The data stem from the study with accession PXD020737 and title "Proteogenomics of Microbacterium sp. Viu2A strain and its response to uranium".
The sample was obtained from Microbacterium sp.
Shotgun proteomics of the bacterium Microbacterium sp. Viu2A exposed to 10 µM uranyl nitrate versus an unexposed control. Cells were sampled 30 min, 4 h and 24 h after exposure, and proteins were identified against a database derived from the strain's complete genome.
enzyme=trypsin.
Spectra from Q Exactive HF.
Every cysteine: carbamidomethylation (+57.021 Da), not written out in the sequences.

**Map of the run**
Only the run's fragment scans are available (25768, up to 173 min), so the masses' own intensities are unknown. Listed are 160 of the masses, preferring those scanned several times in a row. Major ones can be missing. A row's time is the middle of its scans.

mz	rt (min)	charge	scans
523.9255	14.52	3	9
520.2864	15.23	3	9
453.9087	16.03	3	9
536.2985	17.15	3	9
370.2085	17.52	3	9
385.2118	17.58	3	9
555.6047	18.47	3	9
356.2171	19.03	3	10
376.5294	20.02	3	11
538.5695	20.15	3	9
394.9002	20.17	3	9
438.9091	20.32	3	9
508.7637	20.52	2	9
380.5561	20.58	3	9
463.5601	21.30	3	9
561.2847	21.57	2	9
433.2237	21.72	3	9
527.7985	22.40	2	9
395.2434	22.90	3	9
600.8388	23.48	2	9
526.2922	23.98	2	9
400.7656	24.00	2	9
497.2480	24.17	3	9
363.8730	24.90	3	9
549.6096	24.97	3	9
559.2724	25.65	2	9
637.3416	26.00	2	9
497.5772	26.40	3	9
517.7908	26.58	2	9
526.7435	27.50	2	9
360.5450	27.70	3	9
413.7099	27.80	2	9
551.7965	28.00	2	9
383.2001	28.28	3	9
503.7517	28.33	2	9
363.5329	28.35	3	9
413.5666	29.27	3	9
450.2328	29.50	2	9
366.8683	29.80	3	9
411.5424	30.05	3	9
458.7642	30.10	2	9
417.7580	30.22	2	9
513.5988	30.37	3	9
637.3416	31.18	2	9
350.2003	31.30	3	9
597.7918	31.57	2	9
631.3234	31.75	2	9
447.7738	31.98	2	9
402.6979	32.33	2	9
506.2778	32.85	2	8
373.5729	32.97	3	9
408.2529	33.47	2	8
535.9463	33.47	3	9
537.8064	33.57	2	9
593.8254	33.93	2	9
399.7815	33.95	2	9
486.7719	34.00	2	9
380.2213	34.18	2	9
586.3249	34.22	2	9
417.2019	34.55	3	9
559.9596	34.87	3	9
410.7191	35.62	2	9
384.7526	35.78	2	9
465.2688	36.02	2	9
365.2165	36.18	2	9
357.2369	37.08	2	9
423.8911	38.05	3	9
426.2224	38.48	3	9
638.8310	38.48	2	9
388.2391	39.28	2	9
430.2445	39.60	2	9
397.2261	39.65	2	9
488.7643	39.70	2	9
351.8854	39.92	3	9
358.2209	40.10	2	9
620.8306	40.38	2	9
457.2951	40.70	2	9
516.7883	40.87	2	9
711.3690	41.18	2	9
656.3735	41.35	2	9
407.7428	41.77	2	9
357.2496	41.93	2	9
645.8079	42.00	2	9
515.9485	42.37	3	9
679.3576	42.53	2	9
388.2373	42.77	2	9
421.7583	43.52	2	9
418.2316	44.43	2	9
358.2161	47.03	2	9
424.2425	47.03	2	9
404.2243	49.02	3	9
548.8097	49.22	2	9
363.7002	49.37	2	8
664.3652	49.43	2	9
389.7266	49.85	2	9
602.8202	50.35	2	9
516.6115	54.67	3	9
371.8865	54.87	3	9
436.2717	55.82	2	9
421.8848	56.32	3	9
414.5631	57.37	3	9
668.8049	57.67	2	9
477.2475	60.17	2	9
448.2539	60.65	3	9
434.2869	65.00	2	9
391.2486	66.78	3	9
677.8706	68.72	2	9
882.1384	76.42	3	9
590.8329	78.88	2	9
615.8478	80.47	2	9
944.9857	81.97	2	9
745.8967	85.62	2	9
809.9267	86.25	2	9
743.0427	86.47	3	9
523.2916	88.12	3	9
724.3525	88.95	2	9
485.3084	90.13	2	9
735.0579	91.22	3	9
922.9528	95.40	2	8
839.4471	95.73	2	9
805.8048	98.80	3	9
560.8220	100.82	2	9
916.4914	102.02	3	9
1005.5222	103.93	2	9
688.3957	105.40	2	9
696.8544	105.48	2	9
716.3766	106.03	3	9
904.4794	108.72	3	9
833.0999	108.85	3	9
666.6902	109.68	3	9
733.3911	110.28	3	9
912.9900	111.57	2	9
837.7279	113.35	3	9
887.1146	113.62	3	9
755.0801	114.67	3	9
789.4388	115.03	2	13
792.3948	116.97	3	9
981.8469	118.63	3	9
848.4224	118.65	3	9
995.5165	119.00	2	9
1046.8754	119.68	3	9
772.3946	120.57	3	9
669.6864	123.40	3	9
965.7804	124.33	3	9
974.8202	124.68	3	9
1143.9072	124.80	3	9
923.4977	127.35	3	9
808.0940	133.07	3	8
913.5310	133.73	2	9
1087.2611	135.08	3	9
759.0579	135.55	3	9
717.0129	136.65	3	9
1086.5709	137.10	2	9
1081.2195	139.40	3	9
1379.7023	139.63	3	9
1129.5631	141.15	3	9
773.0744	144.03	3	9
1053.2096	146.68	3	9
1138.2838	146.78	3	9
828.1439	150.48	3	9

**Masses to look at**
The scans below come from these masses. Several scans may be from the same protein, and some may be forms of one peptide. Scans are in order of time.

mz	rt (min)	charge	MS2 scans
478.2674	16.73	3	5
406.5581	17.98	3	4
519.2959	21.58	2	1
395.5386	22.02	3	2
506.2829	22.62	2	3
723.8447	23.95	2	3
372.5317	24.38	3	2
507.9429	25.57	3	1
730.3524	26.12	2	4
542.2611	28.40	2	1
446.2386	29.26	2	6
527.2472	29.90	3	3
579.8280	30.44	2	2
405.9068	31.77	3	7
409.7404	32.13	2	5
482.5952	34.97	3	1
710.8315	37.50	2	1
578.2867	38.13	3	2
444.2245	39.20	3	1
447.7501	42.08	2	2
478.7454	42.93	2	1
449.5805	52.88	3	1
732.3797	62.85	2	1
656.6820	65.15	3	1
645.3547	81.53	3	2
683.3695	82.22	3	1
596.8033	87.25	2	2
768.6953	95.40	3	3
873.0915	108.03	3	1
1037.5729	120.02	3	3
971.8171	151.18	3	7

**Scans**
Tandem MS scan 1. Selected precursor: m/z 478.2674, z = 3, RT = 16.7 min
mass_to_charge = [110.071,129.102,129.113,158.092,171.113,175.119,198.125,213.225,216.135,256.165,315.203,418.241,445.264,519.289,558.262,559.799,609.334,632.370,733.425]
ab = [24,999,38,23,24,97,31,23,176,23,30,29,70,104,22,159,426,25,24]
Best match: SKVNDRTITTAAR, confident, 99%
From: ABC transporter substrate-binding protein (F6W70_05415, A0AAD3ZZA7, Microbacterium maritypicum)
Assignments: 175.119 = y1, 418.241 = y4, 519.289 = y5, 632.370 = y6, 733.425 = y7, 445.264 = y8++, 559.799 = y10++, 609.334 = y11++, 216.135 = b2, 315.203 = b3, 158.092 = y1-NH3, 198.125 = b2-H2O, 129.113 = immonium R

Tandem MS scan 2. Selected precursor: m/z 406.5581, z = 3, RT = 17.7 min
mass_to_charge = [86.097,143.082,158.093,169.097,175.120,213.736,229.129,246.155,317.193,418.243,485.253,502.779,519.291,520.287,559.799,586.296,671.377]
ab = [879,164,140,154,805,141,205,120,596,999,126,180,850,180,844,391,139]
Relative to scan 1, this peptide measures about 215.13 Da lighter. The peaks in common include scan 1's y1, y4, y5 and y10++.
Best match: VNDRTITTAAR, confident, 99%
From: ABC transporter substrate-binding protein (F6W70_05415, A0AAD3ZZA7, Microbacterium maritypicum)
Assignments: 175.120 = y1, 246.155 = y2, 317.193 = y3, 418.243 = y4, 519.291 = y5, 502.779 = y9++, 559.799 = y10++, 485.253 = b4, 586.296 = b5, 158.093 = y1-NH3, 229.129 = y2-NH3, 143.082 = int AA, 86.097 = immonium L/I

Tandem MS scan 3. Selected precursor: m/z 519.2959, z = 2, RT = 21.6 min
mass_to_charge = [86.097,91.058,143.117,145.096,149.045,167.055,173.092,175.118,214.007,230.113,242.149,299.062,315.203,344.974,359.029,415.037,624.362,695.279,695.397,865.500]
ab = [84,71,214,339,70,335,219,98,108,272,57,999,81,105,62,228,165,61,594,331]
Best match: TAGIAAQHLR, confident, 99%
From: Amidohydrolase (NMQ05_01775, A0ACD4B6Y9, Microbacterium maritypicum)
Assignments: 175.118 = y1, 624.362 = y5, 695.397 = y6, 865.500 = y8, 173.092 = b2, 230.113 = b3, 145.096 = a2, 242.149 = int AGI, 86.097 = immonium L/I

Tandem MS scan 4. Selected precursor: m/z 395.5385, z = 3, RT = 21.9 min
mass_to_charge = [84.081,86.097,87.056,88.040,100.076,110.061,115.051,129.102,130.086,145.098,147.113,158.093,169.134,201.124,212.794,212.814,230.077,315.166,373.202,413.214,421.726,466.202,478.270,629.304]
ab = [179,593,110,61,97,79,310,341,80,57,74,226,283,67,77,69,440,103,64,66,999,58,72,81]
Best match: GGDLPVEERGR, probable, 90%
From: FAD-dependent oxidoreductase (PWF71_11420, A0AAJ5VEQ5, Microbacterium maritypicum)
Assignments: 373.202 = y6++, 421.726 = y7++, 478.270 = y8++, 115.051 = b2, 230.077 = b3, 158.093 = y1-NH3, 629.304 = y5-NH3, 413.214 = y7-NH3++, 87.056 = a2, 86.097 = immonium L/I, 88.040 = immonium D

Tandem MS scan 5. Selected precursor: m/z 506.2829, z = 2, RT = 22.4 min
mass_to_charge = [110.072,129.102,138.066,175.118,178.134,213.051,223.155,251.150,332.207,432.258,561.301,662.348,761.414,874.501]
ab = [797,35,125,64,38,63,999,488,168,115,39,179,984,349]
Best match: HIVTEAVSR, confident, 99%
From: NAD(P)H-binding protein (PWF71_12820, A0AAJ5V9B4, Microbacterium maritypicum)
Assignments: 175.118 = y1, 432.258 = y4, 561.301 = y5, 662.348 = y6, 761.414 = y7, 874.501 = y8, 251.150 = b2, 332.207 = b3-H2O, 223.155 = a2, 110.072 = immonium H

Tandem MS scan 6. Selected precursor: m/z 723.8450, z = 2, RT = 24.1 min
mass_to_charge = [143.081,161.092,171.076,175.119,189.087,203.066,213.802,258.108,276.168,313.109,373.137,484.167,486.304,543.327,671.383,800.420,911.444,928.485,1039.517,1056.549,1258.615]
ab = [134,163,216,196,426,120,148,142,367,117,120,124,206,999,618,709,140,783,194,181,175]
Best match: STSDQQEQGPLTR, confident, 99%
From: Uncharacterized protein (F6W70_09800, A0AAD4A032, Microbacterium maritypicum)
Assignments: 175.119 = y1, 276.168 = y2, 486.304 = y4, 543.327 = y5, 671.383 = y6, 800.420 = y7, 928.485 = y8, 1056.549 = y9, 1258.615 = y11, 189.087 = b2, 1039.517 = y9-NH3, 171.076 = b2-H2O, 258.108 = b3-H2O, 373.137 = b4-H2O, 161.092 = a2, 203.066 = int SD

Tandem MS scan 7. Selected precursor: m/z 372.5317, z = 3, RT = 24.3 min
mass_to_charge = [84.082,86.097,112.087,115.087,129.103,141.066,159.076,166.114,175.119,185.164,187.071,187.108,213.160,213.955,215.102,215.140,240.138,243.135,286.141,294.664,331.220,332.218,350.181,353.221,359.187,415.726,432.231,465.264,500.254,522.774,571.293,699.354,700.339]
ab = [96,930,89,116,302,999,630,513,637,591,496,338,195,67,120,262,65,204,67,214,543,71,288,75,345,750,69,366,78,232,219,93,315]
Best match: ADVIEAADRR, confident, 99%
From: Ornithine carbamoyltransferase (argF, A0ACD4B9J5, Microbacterium maritypicum)
Assignments: 175.119 = y1, 331.220 = y2, 166.114 = y2++, 294.664 = y5++, 359.187 = y6++, 415.726 = y7++, 465.264 = y8++, 522.774 = y9++, 187.071 = b2, 286.141 = b3, 500.254 = y4-NH3, 571.293 = y5-NH3, 699.354 = y6-H2O, 700.339 = y6-NH3, 350.181 = y6-H2O++, 159.076 = a2, 185.164 = int VI-CO, 187.108 = int DV-CO, 213.160 = int VI, 215.102 = int DV, 215.140 = int IE-CO, 243.135 = int IE, 86.097 = immonium L/I, 112.087 = immonium R-NH3

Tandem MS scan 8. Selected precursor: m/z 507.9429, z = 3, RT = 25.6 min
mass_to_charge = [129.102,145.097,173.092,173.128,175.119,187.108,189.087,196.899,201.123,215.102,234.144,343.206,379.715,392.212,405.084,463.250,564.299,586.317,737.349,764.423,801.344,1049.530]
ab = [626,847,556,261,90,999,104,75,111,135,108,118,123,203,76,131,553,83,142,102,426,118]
Best match: TATAKDGLTVTASASK, probable, 90%
From: Htaa domain-containing protein (F6W70_11720, A0AAD3X0I5, Microbacterium maritypicum)
Assignments: 234.144 = y2, 392.212 = y4, 463.250 = y5, 564.299 = y6, 764.423 = y8, 1049.530 = y11, 173.092 = b2, 129.102 = y1-H2O, 145.097 = a2, 173.128 = int TV-CO, 201.123 = int TV

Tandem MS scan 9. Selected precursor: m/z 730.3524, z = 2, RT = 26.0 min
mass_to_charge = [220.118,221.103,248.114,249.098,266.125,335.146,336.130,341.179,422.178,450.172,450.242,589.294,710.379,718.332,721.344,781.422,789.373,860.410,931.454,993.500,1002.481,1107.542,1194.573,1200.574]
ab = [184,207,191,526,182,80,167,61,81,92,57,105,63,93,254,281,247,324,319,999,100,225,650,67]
Best match: QHSNPDASTIYAR, probable, 90%
From: Htaa domain-containing protein (F6W70_11720, A0AAD3X0I5, Microbacterium maritypicum)
Assignments: 710.379 = y6, 781.422 = y7, 993.500 = y9, 1107.542 = y10, 1194.573 = y11, 266.125 = b2, 248.114 = b2-H2O, 249.098 = b2-NH3, 335.146 = b3-H2O, 336.130 = b3-NH3, 450.172 = b4-NH3, 721.344 = precursor-H2O++

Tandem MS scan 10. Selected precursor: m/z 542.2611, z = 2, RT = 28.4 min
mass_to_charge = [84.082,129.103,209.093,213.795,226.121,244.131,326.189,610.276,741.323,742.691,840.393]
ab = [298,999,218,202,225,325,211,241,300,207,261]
Best match: DKVMSNFDK, probable, 90%
From: FAD-dependent oxidoreductase (PWF71_11420, A0AAJ5VEQ5, Microbacterium maritypicum)
Assignments: 610.276 = y5, 741.323 = y6, 840.393 = y7, 244.131 = b2, 129.103 = y1-H2O, 226.121 = b2-H2O, 84.082 = immonium K-NH3

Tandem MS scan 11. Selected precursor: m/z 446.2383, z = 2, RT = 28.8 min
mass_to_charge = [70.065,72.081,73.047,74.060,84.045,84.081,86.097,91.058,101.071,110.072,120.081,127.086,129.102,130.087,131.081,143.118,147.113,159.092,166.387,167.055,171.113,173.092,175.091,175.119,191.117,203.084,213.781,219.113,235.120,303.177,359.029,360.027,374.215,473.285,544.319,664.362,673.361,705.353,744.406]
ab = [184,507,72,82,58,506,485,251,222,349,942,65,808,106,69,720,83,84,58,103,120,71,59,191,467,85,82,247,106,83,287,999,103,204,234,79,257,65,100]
Best match: FAEAVAAGR, confident, 99%
From: Amidohydrolase (NMQ05_01775, A0ACD4B6Y9, Microbacterium maritypicum)
Assignments: 175.119 = y1, 303.177 = y3, 374.215 = y4, 473.285 = y5, 544.319 = y6, 673.361 = y7, 744.406 = y8, 219.113 = b2, 191.117 = a2, 72.081 = immonium V, 84.045 = immonium E-H2O, 120.081 = immonium F

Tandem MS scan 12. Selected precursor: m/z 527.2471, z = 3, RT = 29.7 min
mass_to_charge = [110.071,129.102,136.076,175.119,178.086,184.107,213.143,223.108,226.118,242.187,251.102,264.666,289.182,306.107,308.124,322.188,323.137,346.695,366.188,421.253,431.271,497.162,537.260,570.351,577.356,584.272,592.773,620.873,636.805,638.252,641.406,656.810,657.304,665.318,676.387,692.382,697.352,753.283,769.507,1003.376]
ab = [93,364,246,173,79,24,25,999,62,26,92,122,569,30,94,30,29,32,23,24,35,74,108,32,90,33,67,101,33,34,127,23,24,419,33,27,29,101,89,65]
Best match: SYGAQHEDDVRFR, confident, 99%
From: Alanine--tRNA ligase (alaS, A0A4Y4BA70, Microbacterium maritypicum)
Assignments: 175.119 = y1, 322.188 = y2, 577.356 = y4, 289.182 = y4++, 692.382 = y5, 346.695 = y5++, 537.260 = y8++, 636.805 = y10++, 665.318 = y11++, 251.102 = b2, 308.124 = b3, 1003.376 = b9, 592.773 = y9-NH3++, 656.810 = y11-NH3++, 223.108 = a2, 497.162 = int HEDD, 110.071 = immonium H, 136.076 = immonium Y

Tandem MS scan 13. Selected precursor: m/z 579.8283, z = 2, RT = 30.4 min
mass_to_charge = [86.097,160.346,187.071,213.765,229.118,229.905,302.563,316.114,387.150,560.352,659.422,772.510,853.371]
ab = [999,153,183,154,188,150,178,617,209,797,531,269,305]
Best match: ADEALVISGRK, confident, 99%
From: Flotillin (MLI01_29580, A0A4Y4BDU8, Microbacterium maritypicum)
Assignments: 560.352 = y5, 659.422 = y6, 772.510 = y7, 187.071 = b2, 316.114 = b3, 387.150 = b4, 86.097 = immonium L/I

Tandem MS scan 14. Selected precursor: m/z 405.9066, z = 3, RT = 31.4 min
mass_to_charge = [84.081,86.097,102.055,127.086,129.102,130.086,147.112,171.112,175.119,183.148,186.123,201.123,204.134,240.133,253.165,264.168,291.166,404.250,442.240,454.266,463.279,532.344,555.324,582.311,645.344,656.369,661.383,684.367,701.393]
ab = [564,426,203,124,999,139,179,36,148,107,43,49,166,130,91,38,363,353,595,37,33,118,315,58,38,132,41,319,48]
Best match: IRGDLEKLSGK, confident, 99%
From: 30S ribosomal protein S3 (rpsC, A0ACD4B4N2, Microbacterium maritypicum)
Assignments: 147.112 = y1, 204.134 = y2, 291.166 = y3, 404.250 = y4, 532.344 = y5, 661.383 = y6, 442.240 = b4, 555.324 = b5, 684.367 = b6, 463.279 = b8++, 129.102 = y1-H2O, 130.086 = y1-NH3, 186.123 = y2-H2O, 253.165 = b2-NH3, 127.086 = b2-NH3++, 454.266 = b8-H2O++, 656.369 = a6, 201.123 = int LS, 84.081 = immonium K-NH3, 86.097 = immonium L/I, 102.055 = immonium E

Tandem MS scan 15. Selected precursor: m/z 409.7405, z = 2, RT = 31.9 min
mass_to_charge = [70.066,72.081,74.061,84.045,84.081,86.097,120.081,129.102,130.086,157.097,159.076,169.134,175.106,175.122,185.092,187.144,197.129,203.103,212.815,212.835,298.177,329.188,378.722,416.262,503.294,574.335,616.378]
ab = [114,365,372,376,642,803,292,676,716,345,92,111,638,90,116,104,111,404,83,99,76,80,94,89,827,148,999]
Best match: TTLSQLR, confident, 98%
From: Aminopeptidase N (pepN, A0AAD4A065, Microbacterium maritypicum)
Assignments: 175.122 = y1, 416.262 = y3, 503.294 = y4, 616.378 = y5, 203.103 = b2, 185.092 = b2-H2O, 298.177 = b3-H2O, 74.061 = a1, 175.106 = a2, 84.045 = immonium Q-NH3, 86.097 = immonium L/I

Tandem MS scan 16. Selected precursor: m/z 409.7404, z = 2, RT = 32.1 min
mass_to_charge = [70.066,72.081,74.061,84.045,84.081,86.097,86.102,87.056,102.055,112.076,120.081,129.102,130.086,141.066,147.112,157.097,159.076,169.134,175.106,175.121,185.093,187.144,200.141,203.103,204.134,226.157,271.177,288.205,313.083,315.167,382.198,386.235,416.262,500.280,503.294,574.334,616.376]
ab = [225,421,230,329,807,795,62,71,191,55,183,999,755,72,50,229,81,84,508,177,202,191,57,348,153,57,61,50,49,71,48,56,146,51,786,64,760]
The same precursor as scan 15 and at about the same time. The peaks in common include scan 15's b2, y1, y3, y4 and y5.
Best match: TTLSQLR, confident, 99%
From: Aminopeptidase N (pepN, A0AAD4A065, Microbacterium maritypicum)
Assignments: 175.121 = y1, 288.205 = y2, 416.262 = y3, 503.294 = y4, 616.376 = y5, 203.103 = b2, 271.177 = y2-NH3, 185.093 = b2-H2O, 74.061 = a1, 175.106 = a2, 84.045 = immonium Q-NH3, 86.097 = immonium L/I

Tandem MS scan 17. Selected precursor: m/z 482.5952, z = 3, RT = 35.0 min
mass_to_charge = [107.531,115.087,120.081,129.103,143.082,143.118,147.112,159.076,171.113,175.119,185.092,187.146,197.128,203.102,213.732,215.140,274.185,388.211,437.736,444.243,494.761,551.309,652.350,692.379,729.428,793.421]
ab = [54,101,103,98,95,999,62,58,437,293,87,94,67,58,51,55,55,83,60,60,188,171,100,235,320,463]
Best match: AATTLTGSPDLSRR, probable, 90%
From: Glycosyltransferase 2-like domain-containing protein (MLI01_16540, A0A4Y4B7K1, Microbacterium maritypicum)
Assignments: 175.119 = y1, 444.243 = y8++, 494.761 = y9++, 551.309 = y10++, 652.350 = y12++, 143.082 = b2, 115.087 = a2

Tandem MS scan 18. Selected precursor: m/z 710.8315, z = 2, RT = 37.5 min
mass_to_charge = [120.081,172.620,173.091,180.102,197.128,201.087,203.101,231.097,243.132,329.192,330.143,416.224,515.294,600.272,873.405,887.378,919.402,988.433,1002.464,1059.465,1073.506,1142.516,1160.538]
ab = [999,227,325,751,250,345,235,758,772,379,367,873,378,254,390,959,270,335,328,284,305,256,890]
Best match: NREAETADTATEL, probable, 90%
From: Htaa domain-containing protein (F6W70_11720, A0AAD3X0I5, Microbacterium maritypicum)
Assignments: 600.272 = b5, 887.378 = b8, 988.433 = b9, 1059.465 = b10, 243.132 = y2-H2O, 1142.516 = b11-H2O
Likely also present: EAFAQDQDVSPGR [z=2] - 201.087 = b2, 329.192 = y3, 416.224 = y4, 515.294 = y5, 873.405 = y8

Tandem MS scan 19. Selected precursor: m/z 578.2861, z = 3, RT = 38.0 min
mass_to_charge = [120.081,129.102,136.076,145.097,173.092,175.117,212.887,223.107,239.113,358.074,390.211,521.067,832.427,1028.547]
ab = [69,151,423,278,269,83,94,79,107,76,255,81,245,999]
Best match: ATYMTHPVSNQLSQR, probable, 90%
From: Flagellar biosynthesis protein (F6W70_08915, A0AAD4A0D7, Microbacterium maritypicum)
Assignments: 175.117 = y1, 390.211 = y3, 832.427 = y7, 1028.547 = y9, 173.092 = b2, 145.097 = a2, 239.113 = int TH, 136.076 = immonium Y

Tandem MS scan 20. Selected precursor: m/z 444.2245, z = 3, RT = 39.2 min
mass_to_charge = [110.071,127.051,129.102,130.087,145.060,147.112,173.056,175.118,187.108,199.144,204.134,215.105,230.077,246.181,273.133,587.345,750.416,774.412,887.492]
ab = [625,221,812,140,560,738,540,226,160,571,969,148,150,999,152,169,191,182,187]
Best match: DGGDVIVRDAEGK, confident, 99%
From: NAD(P)H-binding protein (PWF71_12820, A0AAJ5V9B4, Microbacterium maritypicum)
Assignments: 147.112 = y1, 204.134 = y2, 774.412 = y7, 887.492 = y8, 173.056 = b2, 230.077 = b3, 129.102 = y1-H2O, 130.087 = y1-NH3, 187.108 = y2-NH3, 145.060 = a2

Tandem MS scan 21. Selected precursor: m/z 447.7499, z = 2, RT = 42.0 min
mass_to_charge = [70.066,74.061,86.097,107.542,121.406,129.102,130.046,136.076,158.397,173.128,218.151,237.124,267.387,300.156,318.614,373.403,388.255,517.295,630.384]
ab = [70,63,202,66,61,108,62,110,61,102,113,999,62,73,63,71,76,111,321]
Best match: TYIEGIAK, confident, 99%
From: Htaa domain-containing protein (F6W70_11720, A0AAD3X0I5, Microbacterium maritypicum)
Assignments: 218.151 = y2, 388.255 = y4, 517.295 = y5, 630.384 = y6, 129.102 = y1-H2O, 74.061 = a1, 237.124 = a2, 300.156 = int IEG, 86.097 = immonium L/I, 136.076 = immonium Y

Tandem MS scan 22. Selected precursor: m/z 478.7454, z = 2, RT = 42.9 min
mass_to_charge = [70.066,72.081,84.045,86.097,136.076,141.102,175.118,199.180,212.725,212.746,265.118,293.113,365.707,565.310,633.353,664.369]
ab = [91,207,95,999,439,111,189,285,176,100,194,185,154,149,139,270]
Best match: YEVGAVYR, probable, 90%
From: ferredoxin--NADP(+) reductase (F6W70_11495, A0AAD3X0C1, Microbacterium maritypicum)
Assignments: 175.118 = y1, 565.310 = y5, 664.369 = y6, 293.113 = b2, 265.118 = a2, 72.081 = immonium V, 84.045 = immonium E-H2O, 136.076 = immonium Y

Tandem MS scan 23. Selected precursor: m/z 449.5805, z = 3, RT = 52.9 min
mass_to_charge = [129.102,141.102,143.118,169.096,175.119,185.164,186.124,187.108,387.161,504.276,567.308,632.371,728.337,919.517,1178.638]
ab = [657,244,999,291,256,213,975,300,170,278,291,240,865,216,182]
Best match: NVDVSSIKELSR, probable, 90%
From: Oligoribonuclease (orn, A0ACD4B1E9, Microbacterium maritypicum)
Assignments: 175.119 = y1, 504.276 = y4, 632.371 = y5, 919.517 = y8, 567.308 = y10++, 186.124 = a2

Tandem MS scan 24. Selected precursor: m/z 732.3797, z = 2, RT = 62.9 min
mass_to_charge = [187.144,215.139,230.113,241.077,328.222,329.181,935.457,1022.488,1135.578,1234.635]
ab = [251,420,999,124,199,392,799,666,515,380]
Best match: TQVLSPASTADFAR, probable, 90%
From: Deoxyguanosinetriphosphate triphosphohydrolase (F6W70_09465, A0AAD4A0A5, Microbacterium maritypicum)
Assignments: 935.457 = y9, 1022.488 = y10, 1135.578 = y11, 1234.635 = y12, 230.113 = b2, 329.181 = b3

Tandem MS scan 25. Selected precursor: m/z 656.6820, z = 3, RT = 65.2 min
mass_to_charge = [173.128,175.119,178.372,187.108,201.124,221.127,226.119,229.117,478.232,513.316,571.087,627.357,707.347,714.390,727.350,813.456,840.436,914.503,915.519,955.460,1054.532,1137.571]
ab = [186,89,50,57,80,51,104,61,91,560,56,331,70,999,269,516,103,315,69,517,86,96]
Best match: FTGHQGVLDVTVSNPQIR, confident, 99%
From: Htaa domain-containing protein (F6W70_11720, A0AAD3X0I5, Microbacterium maritypicum)
Assignments: 175.119 = y1, 513.316 = y4, 627.357 = y5, 714.390 = y6, 813.456 = y7, 914.503 = y8, 727.350 = b7, 840.436 = b8, 955.460 = b9, 478.232 = b9++, 1054.532 = b10, 1137.571 = b11-H2O, 221.127 = a2, 173.128 = int VT-CO, 187.108 = int VS, 201.124 = int VT, 226.119 = int PQ, 229.117 = int LD

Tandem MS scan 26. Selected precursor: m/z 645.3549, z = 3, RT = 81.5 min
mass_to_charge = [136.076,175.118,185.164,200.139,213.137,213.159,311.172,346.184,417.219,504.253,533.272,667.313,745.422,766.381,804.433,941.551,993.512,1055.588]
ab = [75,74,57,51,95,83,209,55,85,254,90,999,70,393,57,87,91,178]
Best match: LVKGFEAPVNLVYSAGNR, confident, 99%
From: Type I glutamate--ammonia ligase (glnA, A0ACD4BAB0, Microbacterium maritypicum)
Assignments: 175.118 = y1, 346.184 = y3, 417.219 = y4, 504.253 = y5, 667.313 = y6, 766.381 = y7, 993.512 = y9, 213.159 = b2, 745.422 = b7, 941.551 = b9, 1055.588 = b10, 185.164 = a2, 311.172 = int PVN, 136.076 = immonium Y

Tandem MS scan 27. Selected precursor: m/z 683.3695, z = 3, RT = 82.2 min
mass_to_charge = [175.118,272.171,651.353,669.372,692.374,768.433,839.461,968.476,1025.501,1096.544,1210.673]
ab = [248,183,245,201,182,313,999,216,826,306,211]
Best match: TRVPAGSVALAGEFTGVYPR, probable, 90%
From: 5-oxoprolinase/urea amidolyase family protein (F6W70_11615, A0AAD3ZY50, Microbacterium maritypicum)
Assignments: 175.118 = y1, 272.171 = y2, 692.374 = y6, 968.476 = y8, 1025.501 = y9, 1096.544 = y10, 669.372 = b7, 768.433 = b8, 839.461 = b9, 651.353 = b7-H2O

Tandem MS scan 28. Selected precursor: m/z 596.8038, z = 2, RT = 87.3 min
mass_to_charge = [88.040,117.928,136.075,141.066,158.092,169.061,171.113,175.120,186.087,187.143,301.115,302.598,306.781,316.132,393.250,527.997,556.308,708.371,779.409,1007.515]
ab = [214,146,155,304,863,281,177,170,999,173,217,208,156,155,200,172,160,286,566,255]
Best match: NADLAWEFVK, confident, 99%
From: Sugar ABC transporter substrate-binding protein (F6W70_13475, A0AAD3ZYE5, Microbacterium maritypicum)
Assignments: 393.250 = y3, 708.371 = y5, 779.409 = y6, 1007.515 = y8, 186.087 = b2, 301.115 = b3, 169.061 = b2-NH3, 158.092 = a2, 316.132 = int WE, 88.040 = immonium D

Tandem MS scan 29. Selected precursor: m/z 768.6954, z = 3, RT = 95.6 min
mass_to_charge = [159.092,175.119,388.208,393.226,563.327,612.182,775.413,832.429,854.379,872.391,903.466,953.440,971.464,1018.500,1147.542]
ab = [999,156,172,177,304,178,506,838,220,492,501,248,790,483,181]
Best match: EHGFGSGSLVWEDAGPDAVAFR, probable, 90%
From: Glycoside hydrolase family 13 protein (F6W70_11525, A0AAD3ZY46, Microbacterium maritypicum)
Assignments: 175.119 = y1, 393.226 = y3, 563.327 = y5, 775.413 = y7, 388.208 = y7++, 832.429 = y8, 903.466 = y9, 1018.500 = y10, 1147.542 = y11, 872.391 = b9, 971.464 = b10, 854.379 = b9-H2O, 953.440 = b10-H2O, 159.092 = immonium W

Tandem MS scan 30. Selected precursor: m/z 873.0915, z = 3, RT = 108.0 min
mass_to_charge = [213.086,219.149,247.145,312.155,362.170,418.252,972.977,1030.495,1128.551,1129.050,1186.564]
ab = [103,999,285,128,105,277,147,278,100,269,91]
Best match: FVDPVDGEVYLYSQFEVPDSRR, possible, 60%
From: Aminopeptidase N (pepN, A0AAD4A065, Microbacterium maritypicum), if the peptide is right
Assignments: 418.252 = y3, 972.977 = y16++, 1030.495 = y17++, 1128.551 = y19++, 247.145 = b2, 362.170 = b3, 219.149 = a2, 213.086 = int DP, 312.155 = int VDP

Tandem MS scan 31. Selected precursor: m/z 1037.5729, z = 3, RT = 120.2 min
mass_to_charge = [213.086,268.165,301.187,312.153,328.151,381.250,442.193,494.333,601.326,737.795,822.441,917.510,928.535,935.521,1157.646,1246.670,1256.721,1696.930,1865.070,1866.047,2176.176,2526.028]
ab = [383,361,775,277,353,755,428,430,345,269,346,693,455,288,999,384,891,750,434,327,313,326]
Best match: APDGTPGIIIPDVPAPTEIVTQTLIKGDGPK, probable, 90%
From: Uncharacterized protein (NMQ05_09175, A0ACD4BBW7, Microbacterium maritypicum)
Assignments: 301.187 = y3, 601.326 = y6, 928.535 = y9, 1157.646 = y11, 1256.721 = y12, 1696.930 = y16, 1865.070 = y18, 2176.176 = y21, 442.193 = b5, 822.441 = b9, 935.521 = b10, 1246.670 = b13, 917.510 = b10-H2O, 213.086 = int PD, 268.165 = int PGI, 312.153 = int PDV, 328.151 = int PTE, 381.250 = int PGII, 494.333 = int PGIII

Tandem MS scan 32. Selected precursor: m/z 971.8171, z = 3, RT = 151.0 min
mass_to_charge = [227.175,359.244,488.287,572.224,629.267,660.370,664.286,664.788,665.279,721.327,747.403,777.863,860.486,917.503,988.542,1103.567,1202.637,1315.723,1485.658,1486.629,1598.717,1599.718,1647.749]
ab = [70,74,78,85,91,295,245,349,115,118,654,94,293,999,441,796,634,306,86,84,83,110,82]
Best match: no peptide assigned

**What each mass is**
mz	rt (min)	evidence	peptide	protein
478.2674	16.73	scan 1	SKVNDRTITTAAR	ABC transporter substrate-binding protein (A0AAD3ZZA7)
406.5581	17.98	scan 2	VNDRTITTAAR	ABC transporter substrate-binding protein (A0AAD3ZZA7)
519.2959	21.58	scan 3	TAGIAAQHLR	Amidohydrolase (A0ACD4B6Y9)
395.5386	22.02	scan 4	GGDLPVEERGR	FAD-dependent oxidoreductase (A0AAJ5VEQ5)
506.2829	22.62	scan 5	HIVTEAVSR	NAD(P)H-binding protein (A0AAJ5V9B4)
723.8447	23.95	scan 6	STSDQQEQGPLTR	Uncharacterized protein (A0AAD4A032)
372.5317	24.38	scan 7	ADVIEAADRR	argF
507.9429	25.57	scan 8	TATAKDGLTVTASASK	Htaa domain-containing protein (A0AAD3X0I5)
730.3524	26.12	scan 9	QHSNPDASTIYAR	Htaa domain-containing protein (A0AAD3X0I5)
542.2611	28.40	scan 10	DKVMSNFDK	FAD-dependent oxidoreductase (A0AAJ5VEQ5)
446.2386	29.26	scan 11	FAEAVAAGR	Amidohydrolase (A0ACD4B6Y9)
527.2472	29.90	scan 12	SYGAQHEDDVRFR	alaS
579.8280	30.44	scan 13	ADEALVISGRK	Flotillin (A0A4Y4BDU8)
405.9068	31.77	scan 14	IRGDLEKLSGK	rpsC
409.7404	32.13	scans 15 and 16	TTLSQLR	pepN
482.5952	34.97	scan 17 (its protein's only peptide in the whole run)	AATTLTGSPDLSRR	Glycosyltransferase 2-like domain-containing protein (A0A4Y4B7K1) (rests on one peptide)
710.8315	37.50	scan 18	NREAETADTATEL	Htaa domain-containing protein (A0AAD3X0I5)
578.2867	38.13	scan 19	ATYMTHPVSNQLSQR	Flagellar biosynthesis protein (A0AAD4A0D7)
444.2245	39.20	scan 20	DGGDVIVRDAEGK	NAD(P)H-binding protein (A0AAJ5V9B4)
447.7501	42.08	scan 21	TYIEGIAK	Htaa domain-containing protein (A0AAD3X0I5)
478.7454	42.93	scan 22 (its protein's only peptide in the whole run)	YEVGAVYR	ferredoxin--NADP(+) reductase (A0AAD3X0C1) (rests on one peptide)
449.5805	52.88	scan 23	NVDVSSIKELSR	orn
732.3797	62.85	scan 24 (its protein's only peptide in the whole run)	TQVLSPASTADFAR	Deoxyguanosinetriphosphate triphosphohydrolase (A0AAD4A0A5) (rests on one peptide)
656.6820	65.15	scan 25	FTGHQGVLDVTVSNPQIR	Htaa domain-containing protein (A0AAD3X0I5)
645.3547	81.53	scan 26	LVKGFEAPVNLVYSAGNR	glnA
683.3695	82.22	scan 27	TRVPAGSVALAGEFTGVYPR	5-oxoprolinase/urea amidolyase family protein (A0AAD3ZY50)
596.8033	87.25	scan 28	NADLAWEFVK	Sugar ABC transporter substrate-binding protein (A0AAD3ZYE5)
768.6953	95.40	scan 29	EHGFGSGSLVWEDAGPDAVAFR	Glycoside hydrolase family 13 protein (A0AAD3ZY46)
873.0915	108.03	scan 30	FVDPVDGEVYLYSQFEVPDSRR (uncertain)	pepN, if the peptide is right
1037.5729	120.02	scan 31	APDGTPGIIIPDVPAPTEIVTQTLIKGDGPK	Uncharacterized protein (A0ACD4BBW7)
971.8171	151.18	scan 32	unlabelled	-

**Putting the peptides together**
- Scans 1 and 2: 2 peptides of ABC transporter substrate-binding protein (F6W70_05415, A0AAD3ZZA7, Microbacterium maritypicum). These scans cover residues 434-446 of its 550 residues.
- Scans 3 and 11: 2 peptides of Amidohydrolase (NMQ05_01775, A0ACD4B6Y9, Microbacterium maritypicum). These scans cover residues 25-34 and 359-367 of its 404 residues.
- Scans 4 and 10: 2 peptides of FAD-dependent oxidoreductase (PWF71_11420, A0AAJ5VEQ5, Microbacterium maritypicum). These scans cover residues 138-146 and 273-283 of its 506 residues.
- Scans 5 and 20: 2 peptides of NAD(P)H-binding protein (PWF71_12820, A0AAJ5V9B4, Microbacterium maritypicum). These scans cover residues 16-24 and 171-183 of its 213 residues.
- Scans 8, 9, 18, 21 and 25: 5 peptides of Htaa domain-containing protein (F6W70_11720, A0AAD3X0I5, Microbacterium maritypicum). These scans cover residues 368-383, 447-459, 951-968, 1182-1189 and 1386-1398 of its 1398 residues.